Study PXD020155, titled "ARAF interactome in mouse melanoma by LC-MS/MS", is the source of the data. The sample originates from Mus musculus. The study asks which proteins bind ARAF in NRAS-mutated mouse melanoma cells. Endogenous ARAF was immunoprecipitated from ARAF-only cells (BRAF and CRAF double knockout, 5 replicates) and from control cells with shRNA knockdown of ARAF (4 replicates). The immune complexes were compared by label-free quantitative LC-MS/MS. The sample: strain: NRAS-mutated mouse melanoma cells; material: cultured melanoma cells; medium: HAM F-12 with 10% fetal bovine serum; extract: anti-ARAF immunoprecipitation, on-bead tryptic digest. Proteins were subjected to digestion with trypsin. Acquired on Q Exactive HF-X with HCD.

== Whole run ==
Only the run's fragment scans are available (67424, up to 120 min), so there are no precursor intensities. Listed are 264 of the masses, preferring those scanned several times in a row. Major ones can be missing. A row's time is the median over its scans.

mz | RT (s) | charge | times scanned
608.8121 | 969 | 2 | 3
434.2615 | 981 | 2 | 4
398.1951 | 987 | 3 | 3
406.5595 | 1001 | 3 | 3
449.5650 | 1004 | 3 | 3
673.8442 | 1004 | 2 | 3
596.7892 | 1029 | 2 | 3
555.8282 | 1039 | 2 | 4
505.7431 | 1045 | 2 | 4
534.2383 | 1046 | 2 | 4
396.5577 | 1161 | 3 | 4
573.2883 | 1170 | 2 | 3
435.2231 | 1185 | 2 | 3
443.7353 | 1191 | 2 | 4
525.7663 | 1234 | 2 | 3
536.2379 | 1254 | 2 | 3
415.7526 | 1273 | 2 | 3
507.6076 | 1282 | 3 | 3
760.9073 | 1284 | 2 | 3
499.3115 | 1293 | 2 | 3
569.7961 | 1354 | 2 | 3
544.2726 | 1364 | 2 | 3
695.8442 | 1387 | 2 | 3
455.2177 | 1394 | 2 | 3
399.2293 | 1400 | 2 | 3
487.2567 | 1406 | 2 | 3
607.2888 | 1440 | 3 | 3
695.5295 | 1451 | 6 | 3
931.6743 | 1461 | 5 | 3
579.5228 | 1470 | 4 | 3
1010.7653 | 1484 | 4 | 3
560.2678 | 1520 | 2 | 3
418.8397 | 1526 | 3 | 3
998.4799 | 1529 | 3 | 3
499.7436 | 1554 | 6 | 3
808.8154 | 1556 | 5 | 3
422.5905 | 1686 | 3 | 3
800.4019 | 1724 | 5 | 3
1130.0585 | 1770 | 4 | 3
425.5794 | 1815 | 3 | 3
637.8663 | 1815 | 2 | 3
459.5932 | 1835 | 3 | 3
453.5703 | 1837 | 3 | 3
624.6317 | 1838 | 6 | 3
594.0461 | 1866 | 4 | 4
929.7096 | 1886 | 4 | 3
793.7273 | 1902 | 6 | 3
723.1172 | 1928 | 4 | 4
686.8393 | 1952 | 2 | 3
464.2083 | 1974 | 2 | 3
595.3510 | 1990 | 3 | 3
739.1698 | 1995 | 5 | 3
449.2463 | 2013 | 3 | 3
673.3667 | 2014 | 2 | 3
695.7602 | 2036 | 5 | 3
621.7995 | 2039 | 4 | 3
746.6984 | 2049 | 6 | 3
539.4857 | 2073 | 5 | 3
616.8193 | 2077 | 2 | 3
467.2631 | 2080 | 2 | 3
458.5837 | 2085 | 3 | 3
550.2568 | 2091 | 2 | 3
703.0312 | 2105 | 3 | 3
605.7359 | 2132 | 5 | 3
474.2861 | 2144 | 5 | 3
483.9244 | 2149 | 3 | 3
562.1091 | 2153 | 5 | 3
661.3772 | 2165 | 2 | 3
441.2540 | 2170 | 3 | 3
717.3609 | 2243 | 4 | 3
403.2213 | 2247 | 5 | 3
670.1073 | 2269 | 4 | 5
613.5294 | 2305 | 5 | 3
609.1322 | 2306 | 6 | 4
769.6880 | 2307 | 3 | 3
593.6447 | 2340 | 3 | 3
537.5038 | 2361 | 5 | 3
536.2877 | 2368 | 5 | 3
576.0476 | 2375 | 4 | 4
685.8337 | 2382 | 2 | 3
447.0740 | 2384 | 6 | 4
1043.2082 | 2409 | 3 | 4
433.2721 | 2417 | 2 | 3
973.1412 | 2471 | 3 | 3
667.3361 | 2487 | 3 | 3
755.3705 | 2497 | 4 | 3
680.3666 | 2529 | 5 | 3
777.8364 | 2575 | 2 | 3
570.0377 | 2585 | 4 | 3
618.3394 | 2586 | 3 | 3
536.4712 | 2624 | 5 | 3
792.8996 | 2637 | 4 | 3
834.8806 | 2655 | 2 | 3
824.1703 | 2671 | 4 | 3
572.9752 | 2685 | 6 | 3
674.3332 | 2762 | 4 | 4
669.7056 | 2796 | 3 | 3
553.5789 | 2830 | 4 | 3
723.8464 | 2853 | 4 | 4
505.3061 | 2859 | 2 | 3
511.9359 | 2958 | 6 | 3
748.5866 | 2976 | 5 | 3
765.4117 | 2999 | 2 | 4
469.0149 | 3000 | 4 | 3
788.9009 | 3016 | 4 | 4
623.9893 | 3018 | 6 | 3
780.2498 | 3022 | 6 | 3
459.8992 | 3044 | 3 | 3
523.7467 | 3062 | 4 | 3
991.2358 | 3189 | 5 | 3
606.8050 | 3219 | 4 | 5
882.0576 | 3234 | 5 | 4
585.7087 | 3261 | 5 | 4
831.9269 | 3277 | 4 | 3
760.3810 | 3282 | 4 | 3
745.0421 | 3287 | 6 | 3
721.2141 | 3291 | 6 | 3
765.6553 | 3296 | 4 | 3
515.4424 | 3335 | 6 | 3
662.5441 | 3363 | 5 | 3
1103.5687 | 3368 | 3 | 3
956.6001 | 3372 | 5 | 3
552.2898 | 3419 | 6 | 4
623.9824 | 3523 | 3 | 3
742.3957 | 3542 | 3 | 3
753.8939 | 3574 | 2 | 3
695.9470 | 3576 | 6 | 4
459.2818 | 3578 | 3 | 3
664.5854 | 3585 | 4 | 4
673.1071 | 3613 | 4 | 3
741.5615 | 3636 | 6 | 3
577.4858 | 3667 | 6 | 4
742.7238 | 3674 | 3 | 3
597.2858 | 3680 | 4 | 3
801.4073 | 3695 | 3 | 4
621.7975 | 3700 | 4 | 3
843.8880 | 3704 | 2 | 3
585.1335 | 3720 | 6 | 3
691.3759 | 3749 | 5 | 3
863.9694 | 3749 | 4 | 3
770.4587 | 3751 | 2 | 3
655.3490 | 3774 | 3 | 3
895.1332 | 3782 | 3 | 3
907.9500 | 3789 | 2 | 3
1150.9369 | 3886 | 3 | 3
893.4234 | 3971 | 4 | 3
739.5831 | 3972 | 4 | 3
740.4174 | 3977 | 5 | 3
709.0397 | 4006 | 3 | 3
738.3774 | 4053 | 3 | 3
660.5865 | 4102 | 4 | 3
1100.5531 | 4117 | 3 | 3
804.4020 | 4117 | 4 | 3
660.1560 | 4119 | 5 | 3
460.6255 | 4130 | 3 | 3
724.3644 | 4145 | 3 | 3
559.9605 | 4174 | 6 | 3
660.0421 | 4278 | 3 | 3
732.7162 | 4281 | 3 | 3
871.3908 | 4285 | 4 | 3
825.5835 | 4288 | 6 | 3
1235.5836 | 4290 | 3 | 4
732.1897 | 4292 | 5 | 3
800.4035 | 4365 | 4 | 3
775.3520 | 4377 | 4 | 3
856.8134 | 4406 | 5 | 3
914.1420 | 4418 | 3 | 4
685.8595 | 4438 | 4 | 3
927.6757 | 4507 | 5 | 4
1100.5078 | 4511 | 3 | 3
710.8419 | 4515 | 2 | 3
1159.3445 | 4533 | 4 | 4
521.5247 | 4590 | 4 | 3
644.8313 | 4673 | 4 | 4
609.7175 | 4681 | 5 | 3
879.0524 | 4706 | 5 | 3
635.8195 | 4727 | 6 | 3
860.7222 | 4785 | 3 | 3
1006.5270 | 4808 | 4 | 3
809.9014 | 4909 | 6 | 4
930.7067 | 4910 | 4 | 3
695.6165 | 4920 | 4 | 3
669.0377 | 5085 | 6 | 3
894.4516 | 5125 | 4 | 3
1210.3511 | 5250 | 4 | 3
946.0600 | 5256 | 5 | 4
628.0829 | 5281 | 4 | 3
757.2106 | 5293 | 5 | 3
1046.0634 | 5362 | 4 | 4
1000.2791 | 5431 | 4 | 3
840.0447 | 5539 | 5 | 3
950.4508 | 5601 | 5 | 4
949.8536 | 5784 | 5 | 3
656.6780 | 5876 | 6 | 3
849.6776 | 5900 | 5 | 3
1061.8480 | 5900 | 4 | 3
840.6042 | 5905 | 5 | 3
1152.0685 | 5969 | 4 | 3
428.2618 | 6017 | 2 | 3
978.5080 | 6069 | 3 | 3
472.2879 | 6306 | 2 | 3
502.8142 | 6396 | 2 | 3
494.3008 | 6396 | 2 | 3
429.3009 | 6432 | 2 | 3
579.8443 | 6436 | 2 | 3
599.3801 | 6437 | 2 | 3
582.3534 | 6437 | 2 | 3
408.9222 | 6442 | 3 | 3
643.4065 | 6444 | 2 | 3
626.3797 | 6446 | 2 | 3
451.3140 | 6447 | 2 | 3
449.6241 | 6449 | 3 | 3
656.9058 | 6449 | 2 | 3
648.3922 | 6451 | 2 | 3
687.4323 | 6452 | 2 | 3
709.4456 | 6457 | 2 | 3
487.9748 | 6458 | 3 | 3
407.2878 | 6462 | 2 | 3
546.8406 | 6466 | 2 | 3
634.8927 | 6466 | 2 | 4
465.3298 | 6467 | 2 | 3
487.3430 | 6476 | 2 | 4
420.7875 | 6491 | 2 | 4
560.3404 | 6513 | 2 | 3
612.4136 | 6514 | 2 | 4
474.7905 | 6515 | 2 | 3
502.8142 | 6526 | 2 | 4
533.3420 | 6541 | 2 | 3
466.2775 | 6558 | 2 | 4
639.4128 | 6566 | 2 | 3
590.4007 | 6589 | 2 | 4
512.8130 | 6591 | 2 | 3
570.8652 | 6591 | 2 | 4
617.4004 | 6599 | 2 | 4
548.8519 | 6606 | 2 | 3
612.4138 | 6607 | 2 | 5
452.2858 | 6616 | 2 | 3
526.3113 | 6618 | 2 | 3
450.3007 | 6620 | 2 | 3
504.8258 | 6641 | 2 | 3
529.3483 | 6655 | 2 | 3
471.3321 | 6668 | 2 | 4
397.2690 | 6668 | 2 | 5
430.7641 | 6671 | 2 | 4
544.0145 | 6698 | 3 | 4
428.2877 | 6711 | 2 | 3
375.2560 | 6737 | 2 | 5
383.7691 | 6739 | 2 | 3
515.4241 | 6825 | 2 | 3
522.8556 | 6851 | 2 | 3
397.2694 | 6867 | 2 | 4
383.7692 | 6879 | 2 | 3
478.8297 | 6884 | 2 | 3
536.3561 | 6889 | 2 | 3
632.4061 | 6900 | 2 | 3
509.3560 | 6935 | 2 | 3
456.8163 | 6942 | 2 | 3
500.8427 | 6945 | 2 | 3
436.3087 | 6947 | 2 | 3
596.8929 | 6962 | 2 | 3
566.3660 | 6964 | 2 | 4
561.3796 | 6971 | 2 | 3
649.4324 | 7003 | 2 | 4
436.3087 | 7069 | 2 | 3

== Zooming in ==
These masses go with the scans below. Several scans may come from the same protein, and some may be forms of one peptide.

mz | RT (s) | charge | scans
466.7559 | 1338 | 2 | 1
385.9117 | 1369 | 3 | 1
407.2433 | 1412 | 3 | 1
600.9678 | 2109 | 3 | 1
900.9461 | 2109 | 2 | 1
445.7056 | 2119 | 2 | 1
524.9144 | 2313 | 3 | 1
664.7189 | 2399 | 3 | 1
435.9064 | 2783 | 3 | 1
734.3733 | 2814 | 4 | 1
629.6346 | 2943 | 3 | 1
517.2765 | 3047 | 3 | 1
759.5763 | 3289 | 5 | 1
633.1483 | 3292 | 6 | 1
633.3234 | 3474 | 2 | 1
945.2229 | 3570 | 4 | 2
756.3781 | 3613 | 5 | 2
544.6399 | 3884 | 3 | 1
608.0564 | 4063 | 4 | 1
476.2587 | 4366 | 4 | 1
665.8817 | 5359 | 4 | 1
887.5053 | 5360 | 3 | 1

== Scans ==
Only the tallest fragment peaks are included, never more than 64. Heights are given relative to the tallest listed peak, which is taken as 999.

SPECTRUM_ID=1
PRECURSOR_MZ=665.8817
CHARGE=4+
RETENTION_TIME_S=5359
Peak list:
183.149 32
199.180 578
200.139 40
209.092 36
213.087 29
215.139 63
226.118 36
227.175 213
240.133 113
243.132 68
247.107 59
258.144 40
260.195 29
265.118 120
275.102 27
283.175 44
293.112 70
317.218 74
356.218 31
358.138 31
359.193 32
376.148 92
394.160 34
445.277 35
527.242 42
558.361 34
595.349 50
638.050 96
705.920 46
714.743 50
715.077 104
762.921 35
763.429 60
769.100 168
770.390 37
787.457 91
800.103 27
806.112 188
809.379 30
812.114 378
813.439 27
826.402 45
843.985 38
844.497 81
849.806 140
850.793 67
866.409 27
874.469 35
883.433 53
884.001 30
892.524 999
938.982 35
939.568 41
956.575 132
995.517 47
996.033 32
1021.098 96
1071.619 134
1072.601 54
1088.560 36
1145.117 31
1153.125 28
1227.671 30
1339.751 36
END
Best match: LLEYTEKPLYQNLRDILLQGLK 99%
Explained peaks:
| m/z | ion |
|---|---|
| 260.195 | y2+ |
| 317.218 | y3+ |
| 445.277 | y4+ |
| 558.361 | y5+ |
| 705.920 | y12++ |
| 787.457 | y13++ |
| 843.985 | y14++ |
| 892.524 | y15++ |
| 595.349 | y15+++ |
| 956.575 | y16++ |
| 638.050 | y16+++ |
| 1021.098 | y17++ |
| 1071.619 | y18++ |
| 714.743 | y18+++ |
| 769.100 | y19+++ |
| 812.114 | y20+++ |
| 849.806 | y21+++ |
| 227.175 | b2+ |
| 356.218 | b3+ |
| 938.982 | b15++ |
| 995.517 | b16++ |
| 884.001 | y15-NH3++ |
| 199.180 | a2+ |
| 215.139 | int. LE-CO |
| 240.133 | int. EK-H2O |
| 243.132 | int. LE |
| 247.107 | int. YT-H2O |
| 258.144 | int. EK |
| 265.118 | int. YT |
| 275.102 | int. EY-H2O |
| 293.112 | int. EY |
| 359.193 | int. TEK |
| 376.148 | int. EYT-H2O |
| 394.160 | int. EYT |
| 715.077 | y18+++ iso1 |

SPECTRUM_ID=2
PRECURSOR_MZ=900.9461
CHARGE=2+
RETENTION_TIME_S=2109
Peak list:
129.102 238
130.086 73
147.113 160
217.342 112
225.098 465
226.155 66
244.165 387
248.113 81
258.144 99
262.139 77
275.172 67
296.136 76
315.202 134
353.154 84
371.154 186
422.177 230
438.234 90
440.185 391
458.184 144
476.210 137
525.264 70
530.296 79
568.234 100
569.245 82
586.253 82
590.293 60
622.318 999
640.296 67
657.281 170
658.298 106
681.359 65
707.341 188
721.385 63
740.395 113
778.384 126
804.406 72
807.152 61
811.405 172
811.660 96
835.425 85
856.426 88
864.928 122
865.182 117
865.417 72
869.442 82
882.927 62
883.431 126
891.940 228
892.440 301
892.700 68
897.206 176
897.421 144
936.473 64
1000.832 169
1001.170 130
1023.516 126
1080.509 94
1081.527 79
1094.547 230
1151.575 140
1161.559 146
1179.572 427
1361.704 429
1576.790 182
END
Best match: HSAGSPGIASTNVPSYQK 99%
Explained peaks:
| m/z | ion |
|---|---|
| 147.113 | y1+ |
| 275.172 | y2+ |
| 438.234 | y3+ |
| 525.264 | y4+ |
| 622.318 | y5+ |
| 721.385 | y6+ |
| 835.425 | y7+ |
| 936.473 | y8+ |
| 1023.516 | y9+ |
| 1094.547 | y10+ |
| 1361.704 | y13+ |
| 681.359 | y13++ |
| 1576.790 | y16+ |
| 225.098 | b2+ |
| 296.136 | b3+ |
| 353.154 | b4+ |
| 440.185 | b5+ |
| 707.341 | b8+ |
| 778.384 | b9+ |
| 865.417 | b10+ |
| 1080.509 | b12+ |
| 1179.572 | b13+ |
| 590.293 | b13++ |
| 129.102 | y1-H2O+ |
| 130.086 | y1-NH3+ |
| 258.144 | y2-NH3+ |
| 422.177 | b5-H2O+ |
| 1161.559 | b13-H2O+ |
| 1151.575 | a13+ |
| 891.940 | parent-H2O++ |
| 892.440 | parent-NH3++ |
| 476.210 | int. PSYQ |

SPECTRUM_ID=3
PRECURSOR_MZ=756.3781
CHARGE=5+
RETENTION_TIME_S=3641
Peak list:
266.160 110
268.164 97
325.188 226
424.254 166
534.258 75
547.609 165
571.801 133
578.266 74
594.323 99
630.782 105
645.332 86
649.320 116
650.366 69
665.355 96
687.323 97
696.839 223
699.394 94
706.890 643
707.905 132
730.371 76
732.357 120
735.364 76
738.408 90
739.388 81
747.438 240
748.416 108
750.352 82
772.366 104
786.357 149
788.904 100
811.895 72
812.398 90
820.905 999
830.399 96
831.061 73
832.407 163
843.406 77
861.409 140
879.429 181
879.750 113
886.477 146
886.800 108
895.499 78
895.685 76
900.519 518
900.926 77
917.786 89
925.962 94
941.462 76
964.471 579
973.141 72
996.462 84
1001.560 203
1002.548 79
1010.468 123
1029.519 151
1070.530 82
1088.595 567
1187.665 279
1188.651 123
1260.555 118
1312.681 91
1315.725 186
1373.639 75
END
Best match: KHPFYTSPALFMANHGQPIPGLISYSHHATGSADK 90%
Explained peaks:
| m/z | ion |
|---|---|
| 649.320 | y7+ |
| 1010.468 | y10+ |
| 1260.555 | y12+ |
| 630.782 | y12++ |
| 1373.639 | y13+ |
| 687.323 | y13++ |
| 772.366 | y15++ |
| 820.905 | y16++ |
| 547.609 | y16+++ |
| 925.962 | y18++ |
| 830.399 | y24+++ |
| 879.429 | y25+++ |
| 973.141 | y28+++ |
| 266.160 | b2+ |
| 861.409 | b7+ |
| 1029.519 | b9+ |
| 571.801 | b10++ |
| 645.332 | b11++ |
| 964.471 | b17++ |
| 578.266 | y11-H2O++ |
| 735.364 | y14-NH3++ |
| 811.895 | y16-H2O++ |
| 812.398 | y16-NH3++ |
| 843.406 | b7-H2O+ |
| 941.462 | b8-NH3+ |
| 268.164 | int. IPG |

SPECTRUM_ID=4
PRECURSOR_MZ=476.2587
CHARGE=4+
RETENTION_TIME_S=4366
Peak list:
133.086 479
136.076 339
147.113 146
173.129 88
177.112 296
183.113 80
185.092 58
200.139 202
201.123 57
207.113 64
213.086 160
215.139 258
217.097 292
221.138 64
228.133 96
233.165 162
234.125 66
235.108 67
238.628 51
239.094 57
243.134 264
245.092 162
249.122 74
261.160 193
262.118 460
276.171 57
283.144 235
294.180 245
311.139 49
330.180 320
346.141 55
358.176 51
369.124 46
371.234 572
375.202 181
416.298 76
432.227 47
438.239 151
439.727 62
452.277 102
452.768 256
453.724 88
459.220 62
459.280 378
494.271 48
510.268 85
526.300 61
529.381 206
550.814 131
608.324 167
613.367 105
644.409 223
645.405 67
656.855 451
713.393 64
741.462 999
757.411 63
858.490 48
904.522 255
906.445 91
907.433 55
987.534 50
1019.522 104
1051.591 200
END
Best match: IEFSLPDLEGRTHIFK 99%
Explained peaks:
| m/z | ion |
|---|---|
| 147.113 | y1+ |
| 294.180 | y2+ |
| 858.490 | y7+ |
| 987.534 | y8+ |
| 494.271 | y8++ |
| 550.814 | y9++ |
| 608.324 | y10++ |
| 656.855 | y11++ |
| 438.239 | y11+++ |
| 713.393 | y12++ |
| 243.134 | b2+ |
| 276.171 | y2-H2O+ |
| 459.220 | b4-H2O+ |
| 215.139 | a2+ |
Probable second peptide in the scan: FNIFYPDLIRK (3+), giving b2+ 262.118, b3+ 375.202, y3+ 416.298, y4+ 529.381, y5+ 644.409, y6+ 741.462, y7+ 904.522, y8+ 1051.591

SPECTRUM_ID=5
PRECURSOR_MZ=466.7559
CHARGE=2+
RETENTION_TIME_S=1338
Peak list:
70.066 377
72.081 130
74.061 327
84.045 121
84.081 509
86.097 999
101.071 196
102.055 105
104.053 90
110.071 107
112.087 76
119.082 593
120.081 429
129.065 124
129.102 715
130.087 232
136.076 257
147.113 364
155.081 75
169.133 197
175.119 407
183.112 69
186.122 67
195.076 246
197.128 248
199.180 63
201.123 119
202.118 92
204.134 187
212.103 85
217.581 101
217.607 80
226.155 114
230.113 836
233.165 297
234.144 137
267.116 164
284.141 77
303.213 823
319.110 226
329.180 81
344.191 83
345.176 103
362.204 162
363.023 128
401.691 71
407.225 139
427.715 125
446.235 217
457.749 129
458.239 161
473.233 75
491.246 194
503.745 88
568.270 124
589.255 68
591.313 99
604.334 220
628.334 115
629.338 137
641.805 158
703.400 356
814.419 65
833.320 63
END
Best match: TQVLEQSK 99%
Explained peaks:
| m/z | ion |
|---|---|
| 147.113 | y1+ |
| 234.144 | y2+ |
| 362.204 | y3+ |
| 491.246 | y4+ |
| 604.334 | y5+ |
| 703.400 | y6+ |
| 230.113 | b2+ |
| 329.180 | b3+ |
| 129.102 | y1-H2O+ |
| 130.087 | y1-NH3+ |
| 344.191 | y3-H2O+ |
| 345.176 | y3-NH3+ |
| 473.233 | y4-H2O+ |
| 814.419 | y7-NH3+ |
| 407.225 | y7-H2O++ |
| 212.103 | b2-H2O+ |
| 74.061 | a1+ |
| 202.118 | a2+ |
| 457.749 | parent-H2O++ |
| 458.239 | parent-NH3++ |
| 72.081 | V immonium |
| 84.045 | E-H2O immonium |
| 84.081 | K-NH3 immonium |
| 86.097 | L/I immonium |
| 101.071 | Q immonium |
| 102.055 | E immonium |

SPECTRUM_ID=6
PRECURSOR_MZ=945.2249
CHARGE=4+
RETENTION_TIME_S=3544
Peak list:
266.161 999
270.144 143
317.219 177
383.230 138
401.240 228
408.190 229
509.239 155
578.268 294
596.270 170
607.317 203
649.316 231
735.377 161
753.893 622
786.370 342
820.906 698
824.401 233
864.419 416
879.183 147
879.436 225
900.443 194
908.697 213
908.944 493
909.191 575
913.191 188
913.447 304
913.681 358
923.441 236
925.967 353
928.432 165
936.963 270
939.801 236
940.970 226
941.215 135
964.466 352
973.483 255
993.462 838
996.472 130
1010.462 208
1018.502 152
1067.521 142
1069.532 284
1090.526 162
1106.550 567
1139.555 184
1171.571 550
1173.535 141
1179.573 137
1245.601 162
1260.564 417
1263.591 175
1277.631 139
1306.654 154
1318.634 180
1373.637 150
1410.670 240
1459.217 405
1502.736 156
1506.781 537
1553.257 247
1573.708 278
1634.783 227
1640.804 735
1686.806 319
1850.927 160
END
The same neutral mass as scan 3, at another charge, but 2 min earlier. Recurring here: scan 3's b17++, y7+, y10+, y12+, y13+, y16++, y18++ and y25+++.
Best match: KHPFYTSPALFMANHGQPIPGLISYSHHATGSADK 99%
Explained peaks:
| m/z | ion |
|---|---|
| 578.268 | y6+ |
| 649.316 | y7+ |
| 786.370 | y8+ |
| 923.441 | y9+ |
| 1010.462 | y10+ |
| 1173.535 | y11+ |
| 1260.564 | y12+ |
| 1373.637 | y13+ |
| 1640.804 | y16+ |
| 820.906 | y16++ |
| 1850.927 | y18+ |
| 925.967 | y18++ |
| 1018.502 | y20++ |
| 1179.573 | y23++ |
| 1318.634 | y25++ |
| 879.436 | y25+++ |
| 1410.670 | y27++ |
| 1459.217 | y28++ |
| 1502.736 | y29++ |
| 1553.257 | y30++ |
| 1634.783 | y31++ |
| 1171.571 | y33+++ |
| 913.191 | y34++++ |
| 266.161 | b2+ |
| 900.443 | b16++ |
| 964.466 | b17++ |
| 1069.532 | b19++ |
| 1067.521 | b29+++ |
| 940.970 | parent-NH3++++ |
| 408.190 | int. PFY |
| 509.239 | int. PFYT |
| 596.270 | int. PFYTS |
| 913.447 | y34++++ iso1 |
| 941.215 | parent-NH3++++ iso1 |

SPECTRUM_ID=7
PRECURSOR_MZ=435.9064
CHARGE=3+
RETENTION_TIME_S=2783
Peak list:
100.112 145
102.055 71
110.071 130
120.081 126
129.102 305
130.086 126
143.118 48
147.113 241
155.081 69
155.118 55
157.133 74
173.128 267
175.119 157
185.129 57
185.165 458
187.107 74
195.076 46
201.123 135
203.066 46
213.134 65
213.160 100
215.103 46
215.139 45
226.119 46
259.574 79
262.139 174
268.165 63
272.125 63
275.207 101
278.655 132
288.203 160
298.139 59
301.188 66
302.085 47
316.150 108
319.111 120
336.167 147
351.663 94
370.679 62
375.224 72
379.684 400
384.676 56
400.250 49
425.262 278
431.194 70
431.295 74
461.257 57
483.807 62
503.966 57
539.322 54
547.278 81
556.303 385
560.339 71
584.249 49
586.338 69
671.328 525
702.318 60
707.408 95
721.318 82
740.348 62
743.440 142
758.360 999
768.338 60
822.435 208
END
Best match: LVGDVDFEGVKK 99%
Explained peaks:
| m/z | ion |
|---|---|
| 147.113 | y1+ |
| 275.207 | y2+ |
| 431.295 | y4+ |
| 560.339 | y5+ |
| 707.408 | y6+ |
| 822.435 | y7+ |
| 461.257 | y8++ |
| 547.278 | y10++ |
| 213.160 | b2+ |
| 129.102 | y1-H2O+ |
| 130.086 | y1-NH3+ |
| 185.165 | a2+ |
| 272.125 | int. VGD |
| 102.055 | E immonium |
| 120.081 | F immonium |

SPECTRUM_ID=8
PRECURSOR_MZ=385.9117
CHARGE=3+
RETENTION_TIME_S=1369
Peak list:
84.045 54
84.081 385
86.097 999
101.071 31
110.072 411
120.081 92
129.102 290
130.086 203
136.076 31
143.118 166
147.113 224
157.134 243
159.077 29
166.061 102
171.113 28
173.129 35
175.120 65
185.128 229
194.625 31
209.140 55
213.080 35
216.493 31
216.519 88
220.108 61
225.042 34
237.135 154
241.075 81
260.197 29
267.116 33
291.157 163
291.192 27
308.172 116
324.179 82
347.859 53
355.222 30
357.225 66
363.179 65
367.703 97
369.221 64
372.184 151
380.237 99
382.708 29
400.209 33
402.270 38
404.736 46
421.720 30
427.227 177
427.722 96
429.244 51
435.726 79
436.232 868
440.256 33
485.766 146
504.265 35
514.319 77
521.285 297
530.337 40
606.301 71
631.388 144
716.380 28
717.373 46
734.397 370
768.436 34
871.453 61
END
Best match: KVREIQAAIK 99%
Explained peaks:
| m/z | ion |
|---|---|
| 147.113 | y1+ |
| 260.197 | y2+ |
| 402.270 | y4+ |
| 530.337 | y5+ |
| 514.319 | y9++ |
| 129.102 | y1-H2O+ |
| 130.086 | y1-NH3+ |
| 369.221 | b6-NH3++ |
| 404.736 | b7-NH3++ |
| 440.256 | b8-NH3++ |
| 380.237 | parent-NH3+++ |
| 84.045 | E-H2O immonium |
| 84.081 | K-NH3 immonium |
| 86.097 | L/I immonium |
| 101.071 | Q immonium |

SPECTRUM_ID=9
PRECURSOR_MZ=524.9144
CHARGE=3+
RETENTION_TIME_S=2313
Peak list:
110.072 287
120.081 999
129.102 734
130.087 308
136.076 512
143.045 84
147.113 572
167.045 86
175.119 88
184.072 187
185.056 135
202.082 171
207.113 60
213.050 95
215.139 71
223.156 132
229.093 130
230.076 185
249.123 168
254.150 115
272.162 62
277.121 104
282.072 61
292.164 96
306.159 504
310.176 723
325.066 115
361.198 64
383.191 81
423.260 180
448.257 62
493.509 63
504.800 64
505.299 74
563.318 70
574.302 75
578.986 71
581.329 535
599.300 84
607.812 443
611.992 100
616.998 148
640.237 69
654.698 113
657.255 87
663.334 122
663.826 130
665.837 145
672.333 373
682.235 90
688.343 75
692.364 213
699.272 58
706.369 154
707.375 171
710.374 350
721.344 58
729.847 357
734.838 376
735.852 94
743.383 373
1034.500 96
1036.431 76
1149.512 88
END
Best match: NDENRSFEGTLYK 99%
Explained peaks:
| m/z | ion |
|---|---|
| 147.113 | y1+ |
| 310.176 | y2+ |
| 423.260 | y3+ |
| 581.329 | y5+ |
| 710.374 | y6+ |
| 607.812 | y10++ |
| 672.333 | y11++ |
| 729.847 | y12++ |
| 230.076 | b2+ |
| 129.102 | y1-H2O+ |
| 130.087 | y1-NH3+ |
| 292.164 | y2-H2O+ |
| 563.318 | y5-H2O+ |
| 692.364 | y6-H2O+ |
| 599.300 | y10-NH3++ |
| 663.334 | y11-H2O++ |
| 663.826 | y11-NH3++ |
| 213.050 | b2-NH3+ |
| 699.272 | b6-NH3+ |
| 202.082 | a2+ |
| 215.139 | int. TL |
| 254.150 | int. GTL-H2O |
| 272.162 | int. GTL |
| 120.081 | F immonium |
| 136.076 | Y immonium |

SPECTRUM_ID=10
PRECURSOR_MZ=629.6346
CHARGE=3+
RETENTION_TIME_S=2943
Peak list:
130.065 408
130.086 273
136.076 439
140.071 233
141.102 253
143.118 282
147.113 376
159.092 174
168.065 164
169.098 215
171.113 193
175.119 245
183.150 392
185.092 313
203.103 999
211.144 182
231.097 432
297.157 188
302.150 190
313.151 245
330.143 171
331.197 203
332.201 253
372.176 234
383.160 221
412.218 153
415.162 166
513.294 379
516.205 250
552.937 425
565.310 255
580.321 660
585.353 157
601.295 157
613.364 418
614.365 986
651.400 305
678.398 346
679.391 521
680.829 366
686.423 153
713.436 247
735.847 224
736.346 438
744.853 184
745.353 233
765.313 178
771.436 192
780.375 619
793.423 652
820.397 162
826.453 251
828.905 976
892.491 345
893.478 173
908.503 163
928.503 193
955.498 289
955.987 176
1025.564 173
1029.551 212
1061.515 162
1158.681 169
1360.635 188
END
Best match: TEPAQSEDHVDIYNLR 99%
Explained peaks:
| m/z | ion |
|---|---|
| 175.119 | y1+ |
| 565.310 | y4+ |
| 678.398 | y5+ |
| 793.423 | y6+ |
| 892.491 | y7+ |
| 1029.551 | y8+ |
| 1360.635 | y11+ |
| 680.829 | y11++ |
| 744.853 | y12++ |
| 780.375 | y13++ |
| 828.905 | y14++ |
| 552.937 | y14+++ |
| 231.097 | b2+ |
| 735.847 | y12-H2O++ |
| 736.346 | y12-NH3++ |
| 820.397 | y14-NH3++ |
| 203.103 | a2+ |
| 297.157 | int. PAQ |
| 136.076 | Y immonium |
| 745.353 | y12++ iso1 |

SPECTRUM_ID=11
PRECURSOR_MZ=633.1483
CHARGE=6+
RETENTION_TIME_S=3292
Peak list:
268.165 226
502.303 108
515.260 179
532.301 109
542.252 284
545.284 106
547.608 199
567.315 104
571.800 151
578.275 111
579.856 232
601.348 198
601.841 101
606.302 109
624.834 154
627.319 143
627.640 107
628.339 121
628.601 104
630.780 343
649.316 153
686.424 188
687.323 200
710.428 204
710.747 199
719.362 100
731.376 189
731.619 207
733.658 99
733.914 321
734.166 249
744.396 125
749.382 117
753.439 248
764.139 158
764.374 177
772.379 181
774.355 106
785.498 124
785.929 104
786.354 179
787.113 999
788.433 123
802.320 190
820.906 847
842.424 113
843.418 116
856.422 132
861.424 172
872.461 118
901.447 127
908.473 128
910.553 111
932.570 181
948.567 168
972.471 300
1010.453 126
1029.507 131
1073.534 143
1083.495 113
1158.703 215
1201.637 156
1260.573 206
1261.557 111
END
Relative to scan 6, this peptide measures about 15.98 Da heavier. Shared peaks include that scan's y6+, y7+, y10+, y12+ and y16++. Shifted by that mass, divided by the ion's charge: scan 6's b17++ to 972.471.
Best match: KHPFYTSPALFM[Oxidation]ANHGQPIPGLISYSHHATGSADK 90%
Explained peaks:
| m/z | ion |
|---|---|
| 578.275 | y6+ |
| 649.316 | y7+ |
| 1010.453 | y10+ |
| 1260.573 | y12+ |
| 630.780 | y12++ |
| 687.323 | y13++ |
| 772.379 | y15++ |
| 820.906 | y16++ |
| 547.608 | y16+++ |
| 861.424 | b7+ |
| 1029.507 | b9+ |
| 515.260 | b9++ |
| 571.800 | b10++ |
| 972.471 | b17++ |
| 843.418 | b7-H2O+ |
| 268.165 | int. IPG |

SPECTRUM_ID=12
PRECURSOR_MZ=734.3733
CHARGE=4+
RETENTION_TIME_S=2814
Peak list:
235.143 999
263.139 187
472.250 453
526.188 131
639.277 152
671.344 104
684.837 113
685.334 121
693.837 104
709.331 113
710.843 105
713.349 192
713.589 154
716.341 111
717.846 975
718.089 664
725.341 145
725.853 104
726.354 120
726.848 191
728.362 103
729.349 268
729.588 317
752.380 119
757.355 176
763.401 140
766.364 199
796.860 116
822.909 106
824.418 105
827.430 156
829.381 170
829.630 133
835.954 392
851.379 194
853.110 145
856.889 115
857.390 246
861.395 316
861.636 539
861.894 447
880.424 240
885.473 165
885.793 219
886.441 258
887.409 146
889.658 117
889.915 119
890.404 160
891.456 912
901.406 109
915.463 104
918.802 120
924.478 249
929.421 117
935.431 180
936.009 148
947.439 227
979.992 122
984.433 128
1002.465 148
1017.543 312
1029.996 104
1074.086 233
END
Best match: YVDSEGHLYTVPIREQGNIYKPNNK 99%
Explained peaks:
| m/z | ion |
|---|---|
| 472.250 | y4+ |
| 763.401 | y6+ |
| 835.954 | y14++ |
| 936.009 | y16++ |
| 1017.543 | y17++ |
| 1074.086 | y18++ |
| 853.110 | y22+++ |
| 891.456 | y23+++ |
| 924.478 | y24+++ |
| 263.139 | b2+ |
| 901.406 | b8+ |
| 880.424 | b15++ |
| 1029.996 | b18++ |
| 827.430 | y14-NH3++ |
| 235.143 | a2+ |

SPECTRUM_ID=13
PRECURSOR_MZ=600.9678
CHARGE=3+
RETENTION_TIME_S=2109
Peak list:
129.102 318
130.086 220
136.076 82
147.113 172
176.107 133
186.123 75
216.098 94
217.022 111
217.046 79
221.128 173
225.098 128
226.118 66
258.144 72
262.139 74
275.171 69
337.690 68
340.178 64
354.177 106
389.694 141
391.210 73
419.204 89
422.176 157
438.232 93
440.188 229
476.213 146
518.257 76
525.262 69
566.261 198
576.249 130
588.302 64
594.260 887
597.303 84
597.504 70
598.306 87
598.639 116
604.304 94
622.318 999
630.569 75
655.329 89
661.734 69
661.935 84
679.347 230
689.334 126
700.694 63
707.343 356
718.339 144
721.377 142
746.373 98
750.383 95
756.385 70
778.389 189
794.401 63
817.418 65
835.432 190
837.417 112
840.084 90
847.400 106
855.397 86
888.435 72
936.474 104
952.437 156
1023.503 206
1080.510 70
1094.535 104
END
The same neutral mass as scan 2, in a different charge state and at about the same time. Recurring here: scan 2's y3+, y4+, y5+, y6+, y7+, y8+, y9+ and y10+.
Best match: HSAGSPGIASTNVPSYQK 99%
Explained peaks:
| m/z | ion |
|---|---|
| 147.113 | y1+ |
| 275.171 | y2+ |
| 438.232 | y3+ |
| 525.262 | y4+ |
| 622.318 | y5+ |
| 721.377 | y6+ |
| 835.432 | y7+ |
| 936.474 | y8+ |
| 1023.503 | y9+ |
| 1094.535 | y10+ |
| 225.098 | b2+ |
| 440.188 | b5+ |
| 594.260 | b7+ |
| 707.343 | b8+ |
| 354.177 | b8++ |
| 778.389 | b9+ |
| 389.694 | b9++ |
| 1080.510 | b12+ |
| 129.102 | y1-H2O+ |
| 130.086 | y1-NH3+ |
| 258.144 | y2-NH3+ |
| 604.304 | y5-H2O+ |
| 817.418 | y7-H2O+ |
| 422.176 | b5-H2O+ |
| 576.249 | b7-H2O+ |
| 689.334 | b8-H2O+ |
| 847.400 | b10-H2O+ |
| 216.098 | int. TN |
| 476.213 | int. PSYQ |
| 136.076 | Y immonium |
Probable second peptide in the scan: FTDSAIAM[Oxidation]NSK (2+), giving y5+ 566.261, y6+ 679.347, y7+ 750.383, y9+ 952.437

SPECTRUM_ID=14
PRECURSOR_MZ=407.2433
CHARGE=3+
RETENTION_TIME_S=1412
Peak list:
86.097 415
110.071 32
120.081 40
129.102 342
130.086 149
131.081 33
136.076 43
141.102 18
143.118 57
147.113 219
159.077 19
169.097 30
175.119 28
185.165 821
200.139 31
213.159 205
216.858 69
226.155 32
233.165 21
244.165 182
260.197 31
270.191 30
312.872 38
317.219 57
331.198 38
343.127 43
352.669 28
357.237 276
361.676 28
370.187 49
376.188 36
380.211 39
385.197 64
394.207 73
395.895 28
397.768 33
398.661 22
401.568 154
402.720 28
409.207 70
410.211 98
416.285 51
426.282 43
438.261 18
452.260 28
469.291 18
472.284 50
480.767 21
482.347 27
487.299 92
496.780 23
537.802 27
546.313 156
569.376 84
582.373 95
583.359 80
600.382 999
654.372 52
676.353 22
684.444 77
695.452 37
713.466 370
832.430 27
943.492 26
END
Best match: KVREYQVGIK 99%
Explained peaks:
| m/z | ion |
|---|---|
| 147.113 | y1+ |
| 260.197 | y2+ |
| 317.219 | y3+ |
| 416.285 | y4+ |
| 496.780 | y8++ |
| 546.313 | y9++ |
| 402.720 | b6++ |
| 452.260 | b7++ |
| 480.767 | b8++ |
| 129.102 | y1-H2O+ |
| 130.086 | y1-NH3+ |
| 410.211 | y7-NH3++ |
| 537.802 | y9-NH3++ |
| 394.207 | b6-NH3++ |
| 943.492 | b8-NH3+ |
| 401.568 | parent-NH3+++ |
| 86.097 | L/I immonium |
| 136.076 | Y immonium |

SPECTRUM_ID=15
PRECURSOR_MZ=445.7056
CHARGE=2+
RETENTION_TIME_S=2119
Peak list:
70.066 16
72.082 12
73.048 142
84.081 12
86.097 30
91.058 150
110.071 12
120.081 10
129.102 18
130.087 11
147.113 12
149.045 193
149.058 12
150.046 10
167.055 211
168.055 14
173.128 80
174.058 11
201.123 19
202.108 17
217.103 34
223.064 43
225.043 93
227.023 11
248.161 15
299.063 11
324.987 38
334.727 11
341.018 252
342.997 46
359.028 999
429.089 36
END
Best match: no reliable match

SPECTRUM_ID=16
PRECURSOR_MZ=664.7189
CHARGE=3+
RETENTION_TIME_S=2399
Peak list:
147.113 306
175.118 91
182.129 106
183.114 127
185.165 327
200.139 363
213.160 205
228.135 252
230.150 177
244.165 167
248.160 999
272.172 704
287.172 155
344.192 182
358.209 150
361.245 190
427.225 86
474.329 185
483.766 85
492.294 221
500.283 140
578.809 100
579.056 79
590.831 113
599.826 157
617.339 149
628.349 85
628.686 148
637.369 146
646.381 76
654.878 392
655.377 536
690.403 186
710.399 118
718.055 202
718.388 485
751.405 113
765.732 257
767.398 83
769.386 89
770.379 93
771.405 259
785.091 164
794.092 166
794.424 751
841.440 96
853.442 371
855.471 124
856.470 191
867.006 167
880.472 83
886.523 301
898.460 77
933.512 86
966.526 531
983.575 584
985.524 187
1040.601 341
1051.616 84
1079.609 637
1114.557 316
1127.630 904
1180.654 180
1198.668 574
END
Best match: unidentified

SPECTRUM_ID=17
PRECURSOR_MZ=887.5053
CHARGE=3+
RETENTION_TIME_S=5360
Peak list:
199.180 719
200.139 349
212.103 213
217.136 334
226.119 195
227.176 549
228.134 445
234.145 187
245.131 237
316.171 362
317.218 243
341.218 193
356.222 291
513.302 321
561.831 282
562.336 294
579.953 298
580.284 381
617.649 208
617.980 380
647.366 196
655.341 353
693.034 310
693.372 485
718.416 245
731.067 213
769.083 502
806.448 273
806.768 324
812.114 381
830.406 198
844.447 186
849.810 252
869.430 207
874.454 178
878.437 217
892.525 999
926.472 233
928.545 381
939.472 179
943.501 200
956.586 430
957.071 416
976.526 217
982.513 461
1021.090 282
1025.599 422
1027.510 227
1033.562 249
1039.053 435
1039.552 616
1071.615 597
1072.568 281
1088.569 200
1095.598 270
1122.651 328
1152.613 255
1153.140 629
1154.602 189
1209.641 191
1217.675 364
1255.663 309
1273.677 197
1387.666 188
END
The same neutral mass as scan 1, at another charge and at about the same time. Shared peaks include that scan's b3+, y3+, y15++, y16++, y17++, y18++, y20+++ and y21+++.
Best match: LLEYTEKPLYQNLRDILLQGLK 90%
Explained peaks:
| m/z | ion |
|---|---|
| 317.218 | y3+ |
| 892.525 | y15++ |
| 956.586 | y16++ |
| 1021.090 | y17++ |
| 1071.615 | y18++ |
| 1153.140 | y19++ |
| 1217.675 | y20++ |
| 812.114 | y20+++ |
| 849.810 | y21+++ |
| 227.176 | b2+ |
| 356.222 | b3+ |
| 199.180 | a2+ |

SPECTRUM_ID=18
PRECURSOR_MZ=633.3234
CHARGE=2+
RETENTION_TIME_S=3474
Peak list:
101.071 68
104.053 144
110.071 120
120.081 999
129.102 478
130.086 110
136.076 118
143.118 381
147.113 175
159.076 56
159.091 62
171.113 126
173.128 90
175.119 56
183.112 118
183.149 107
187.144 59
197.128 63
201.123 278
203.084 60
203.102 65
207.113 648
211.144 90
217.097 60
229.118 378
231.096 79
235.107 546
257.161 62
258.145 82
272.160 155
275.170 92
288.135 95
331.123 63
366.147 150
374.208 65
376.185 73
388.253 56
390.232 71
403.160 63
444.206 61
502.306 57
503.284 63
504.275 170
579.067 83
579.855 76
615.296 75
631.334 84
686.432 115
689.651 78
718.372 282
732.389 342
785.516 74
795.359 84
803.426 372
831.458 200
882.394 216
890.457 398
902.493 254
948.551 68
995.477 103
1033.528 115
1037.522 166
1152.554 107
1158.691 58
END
Best match: LDFSAVENGSVK 99%
Explained peaks:
| m/z | ion |
|---|---|
| 147.113 | y1+ |
| 390.232 | y4+ |
| 504.275 | y5+ |
| 732.389 | y7+ |
| 803.426 | y8+ |
| 890.457 | y9+ |
| 1037.522 | y10+ |
| 1152.554 | y11+ |
| 229.118 | b2+ |
| 376.185 | b3+ |
| 129.102 | y1-H2O+ |
| 130.086 | y1-NH3+ |
| 201.123 | a2+ |
| 258.145 | int. SAV |
| 120.081 | F immonium |
Probable second peptide in the scan: SFMALSQDIQK (2+), giving b2+ 235.107, y2+ 275.170, b3+ 366.147, y3+ 388.253, y4+ 503.284, y6+ 718.372, y7+ 831.458, y8+ 902.493, y9+ 1033.528

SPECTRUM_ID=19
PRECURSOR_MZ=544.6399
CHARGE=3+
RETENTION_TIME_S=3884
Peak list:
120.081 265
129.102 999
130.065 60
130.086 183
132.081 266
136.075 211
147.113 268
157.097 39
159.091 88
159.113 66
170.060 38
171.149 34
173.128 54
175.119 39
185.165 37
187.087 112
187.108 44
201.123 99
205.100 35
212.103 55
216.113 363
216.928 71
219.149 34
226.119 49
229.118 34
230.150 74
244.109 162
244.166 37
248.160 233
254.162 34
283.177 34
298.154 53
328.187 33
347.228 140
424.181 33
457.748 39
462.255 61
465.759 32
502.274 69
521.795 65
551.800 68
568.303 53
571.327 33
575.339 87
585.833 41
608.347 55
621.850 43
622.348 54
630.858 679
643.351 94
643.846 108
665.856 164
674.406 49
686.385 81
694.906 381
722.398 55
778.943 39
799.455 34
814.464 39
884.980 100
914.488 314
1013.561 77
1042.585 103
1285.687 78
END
Best match: GWKPRWFVLDVTK 99%
Explained peaks:
| m/z | ion |
|---|---|
| 147.113 | y1+ |
| 248.160 | y2+ |
| 347.228 | y3+ |
| 462.255 | y4+ |
| 575.339 | y5+ |
| 674.406 | y6+ |
| 630.858 | y10++ |
| 694.906 | y11++ |
| 244.109 | b2+ |
| 585.833 | b9++ |
| 1285.687 | b10+ |
| 643.351 | b10++ |
| 129.102 | y1-H2O+ |
| 130.086 | y1-NH3+ |
| 230.150 | y2-H2O+ |
| 621.850 | y10-H2O++ |
| 622.348 | y10-NH3++ |
| 686.385 | y11-NH3++ |
| 778.943 | y12-H2O++ |
| 216.113 | a2+ |
| 173.128 | int. VT-CO |
| 201.123 | int. VT |
| 229.118 | int. LD |
| 254.162 | int. PR |
| 328.187 | int. VLD |
| 120.081 | F immonium |
| 159.091 | W immonium |

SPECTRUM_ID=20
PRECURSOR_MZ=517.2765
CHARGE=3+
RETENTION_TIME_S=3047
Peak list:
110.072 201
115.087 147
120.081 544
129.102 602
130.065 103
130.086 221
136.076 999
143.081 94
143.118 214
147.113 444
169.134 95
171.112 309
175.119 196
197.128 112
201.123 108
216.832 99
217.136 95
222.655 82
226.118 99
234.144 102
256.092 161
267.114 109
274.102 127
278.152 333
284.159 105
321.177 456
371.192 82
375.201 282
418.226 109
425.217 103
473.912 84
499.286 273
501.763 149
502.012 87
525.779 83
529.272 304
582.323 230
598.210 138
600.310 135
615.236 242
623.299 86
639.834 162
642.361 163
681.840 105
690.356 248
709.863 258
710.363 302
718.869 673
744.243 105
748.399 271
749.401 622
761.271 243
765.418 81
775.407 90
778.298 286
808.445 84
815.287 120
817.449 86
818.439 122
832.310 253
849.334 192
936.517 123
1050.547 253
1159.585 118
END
Best match: IGTDINQNRLFMK 99%
Explained peaks:
| m/z | ion |
|---|---|
| 147.113 | y1+ |
| 278.152 | y2+ |
| 425.217 | y3+ |
| 808.445 | y6+ |
| 936.517 | y7+ |
| 1050.547 | y8+ |
| 525.779 | y8++ |
| 582.323 | y9++ |
| 639.834 | y10++ |
| 690.356 | y11++ |
| 718.869 | y12++ |
| 171.112 | b2+ |
| 129.102 | y1-H2O+ |
| 130.086 | y1-NH3+ |
| 681.840 | y11-NH3++ |
| 709.863 | y12-H2O++ |
| 710.363 | y12-NH3++ |
| 143.118 | a2+ |
| 775.407 | parent++ |
| 256.092 | int. GTD-H2O |
| 274.102 | int. GTD |
| 120.081 | F immonium |

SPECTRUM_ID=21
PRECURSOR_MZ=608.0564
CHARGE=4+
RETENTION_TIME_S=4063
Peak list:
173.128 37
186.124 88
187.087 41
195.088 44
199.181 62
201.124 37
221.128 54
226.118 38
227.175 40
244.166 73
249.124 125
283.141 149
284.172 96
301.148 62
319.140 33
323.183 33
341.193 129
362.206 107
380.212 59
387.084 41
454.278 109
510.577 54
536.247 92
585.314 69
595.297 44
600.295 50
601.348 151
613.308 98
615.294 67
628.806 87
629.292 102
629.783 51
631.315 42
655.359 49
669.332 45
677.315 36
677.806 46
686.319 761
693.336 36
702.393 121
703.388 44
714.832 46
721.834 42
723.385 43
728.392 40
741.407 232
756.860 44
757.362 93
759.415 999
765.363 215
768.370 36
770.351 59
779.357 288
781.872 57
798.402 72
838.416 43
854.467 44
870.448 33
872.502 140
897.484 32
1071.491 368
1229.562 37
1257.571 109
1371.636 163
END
Best match: DGKPMLRQGDTGDWIGTFLGHK 99%
Explained peaks:
| m/z | ion |
|---|---|
| 284.172 | y2+ |
| 341.193 | y3+ |
| 454.278 | y4+ |
| 601.348 | y5+ |
| 201.124 | y5+++ |
| 702.393 | y6+ |
| 759.415 | y7+ |
| 380.212 | y7++ |
| 872.502 | y8+ |
| 301.148 | b3+ |
| 600.295 | b11++ |
| 628.806 | b12++ |
| 1371.636 | b13+ |
| 686.319 | b13++ |
| 779.357 | b14++ |
| 323.183 | y3-H2O+ |
| 741.407 | y7-H2O+ |
| 283.141 | b3-H2O+ |
| 677.315 | b13-H2O++ |
| 677.806 | b13-NH3++ |
| 770.351 | b14-H2O++ |
| 186.124 | int. GK |
| 195.088 | int. GH |
| 221.128 | int. TF-CO |
| 249.124 | int. TF |
| 362.206 | int. TFL |

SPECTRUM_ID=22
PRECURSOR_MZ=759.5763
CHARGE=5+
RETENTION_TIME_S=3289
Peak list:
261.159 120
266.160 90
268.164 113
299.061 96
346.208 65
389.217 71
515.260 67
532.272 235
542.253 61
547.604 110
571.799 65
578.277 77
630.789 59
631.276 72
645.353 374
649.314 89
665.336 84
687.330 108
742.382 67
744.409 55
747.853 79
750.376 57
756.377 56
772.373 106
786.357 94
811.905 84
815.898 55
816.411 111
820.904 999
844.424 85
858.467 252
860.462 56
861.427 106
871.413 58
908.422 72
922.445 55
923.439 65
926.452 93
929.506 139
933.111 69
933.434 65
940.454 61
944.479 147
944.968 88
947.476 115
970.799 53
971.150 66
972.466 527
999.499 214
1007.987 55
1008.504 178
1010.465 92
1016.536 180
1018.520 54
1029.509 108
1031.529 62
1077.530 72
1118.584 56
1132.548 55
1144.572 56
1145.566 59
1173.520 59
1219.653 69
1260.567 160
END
The same neutral mass as scan 11, at another charge and at about the same time. The peaks in common include that scan's y7+, y10+, y12+, y12++, y13++, y15++, y16++ and y16+++.
Best match: KHPFYTSPALFM[Oxidation]ANHGQPIPGLISYSHHATGSADK 99%
Explained peaks:
| m/z | ion |
|---|---|
| 578.277 | y6+ |
| 649.314 | y7+ |
| 923.439 | y9+ |
| 1010.465 | y10+ |
| 1173.520 | y11+ |
| 1260.567 | y12+ |
| 630.789 | y12++ |
| 687.330 | y13++ |
| 772.373 | y15++ |
| 820.904 | y16++ |
| 547.604 | y16+++ |
| 1018.520 | y20++ |
| 922.445 | y26+++ |
| 1144.572 | y32+++ |
| 266.160 | b2+ |
| 861.427 | b7+ |
| 1029.509 | b9+ |
| 515.260 | b9++ |
| 571.799 | b10++ |
| 908.422 | b16++ |
| 972.466 | b17++ |
| 1077.530 | b19++ |
| 811.905 | y16-H2O++ |
| 756.377 | b6-H2O+ |
| 940.454 | b8-H2O+ |
| 871.413 | b15-NH3++ |
| 1145.566 | b21-H2O++ |
| 261.159 | int. LF |
| 268.164 | int. IPG |

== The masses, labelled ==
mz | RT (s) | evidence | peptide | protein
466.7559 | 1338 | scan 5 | TQVLEQSK | Cwf19l2
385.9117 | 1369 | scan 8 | KVREIQAAIK | a variant or close relative of Tead3
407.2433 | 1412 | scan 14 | KVREYQVGIK | Tead3
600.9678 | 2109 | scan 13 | HSAGSPGIASTNVPSYQK | Sbf2
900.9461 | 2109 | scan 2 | HSAGSPGIASTNVPSYQK | Sbf2
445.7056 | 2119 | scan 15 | no label | -
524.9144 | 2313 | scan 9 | NDENRSFEGTLYK | Sbf2
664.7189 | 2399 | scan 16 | no label | -
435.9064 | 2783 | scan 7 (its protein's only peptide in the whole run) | LVGDVDFEGVKK | Mthfd2 (rests on one peptide)
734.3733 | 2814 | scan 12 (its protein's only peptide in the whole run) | YVDSEGHLYTVPIREQGNIYKPNNK | Cav1 (rests on one peptide)
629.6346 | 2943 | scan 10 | TEPAQSEDHVDIYNLR | Sh3pxd2b
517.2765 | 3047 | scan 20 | IGTDINQNRLFMK | Cwf19l2
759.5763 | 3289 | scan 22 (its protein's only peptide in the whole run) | KHPFYTSPALFM[Oxidation]ANHGQPIPGLISYSHHATGSADK | Gphn (rests on one peptide)
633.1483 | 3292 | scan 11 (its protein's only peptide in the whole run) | KHPFYTSPALFM[Oxidation]ANHGQPIPGLISYSHHATGSADK | Gphn (rests on one peptide)
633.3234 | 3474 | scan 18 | LDFSAVENGSVK | Vrk1
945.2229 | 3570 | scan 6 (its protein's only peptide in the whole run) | KHPFYTSPALFMANHGQPIPGLISYSHHATGSADK | Gphn (rests on one peptide)
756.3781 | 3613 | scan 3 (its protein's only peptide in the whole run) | KHPFYTSPALFMANHGQPIPGLISYSHHATGSADK | Gphn (rests on one peptide)
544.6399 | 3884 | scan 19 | GWKPRWFVLDVTK | Sbf2
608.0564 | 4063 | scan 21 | DGKPMLRQGDTGDWIGTFLGHK | Strap
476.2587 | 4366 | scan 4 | IEFSLPDLEGRTHIFK | Psmc2
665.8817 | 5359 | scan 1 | LLEYTEKPLYQNLRDILLQGLK | Vrk1
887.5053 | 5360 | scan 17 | LLEYTEKPLYQNLRDILLQGLK | Vrk1

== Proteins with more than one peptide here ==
- Scans 1, 17 and 18: 2 peptides of Serine/threonine-protein kinase VRK1 (Vrk1, Q80X41). These scans cover residues 308-329 and 339-350 of its 440 residues.
- Scans 2, 9, 13 and 19: 3 peptides of Myotubularin-related protein 13 (Sbf2, E9PXF8). These scans cover residues 1706-1723, 1763-1775 and 1782-1794 of its 1872 residues.
- Scans 5 and 20: 2 peptides of CWF19-like protein 2 (Cwf19l2, Q8BG79). These scans cover residues 182-189 and 601-613 of its 887 residues.
- Scans 8 and 14: 2 peptides of Transcriptional enhancer factor TEF-5 (Tead3, P70210) or of its close relatives.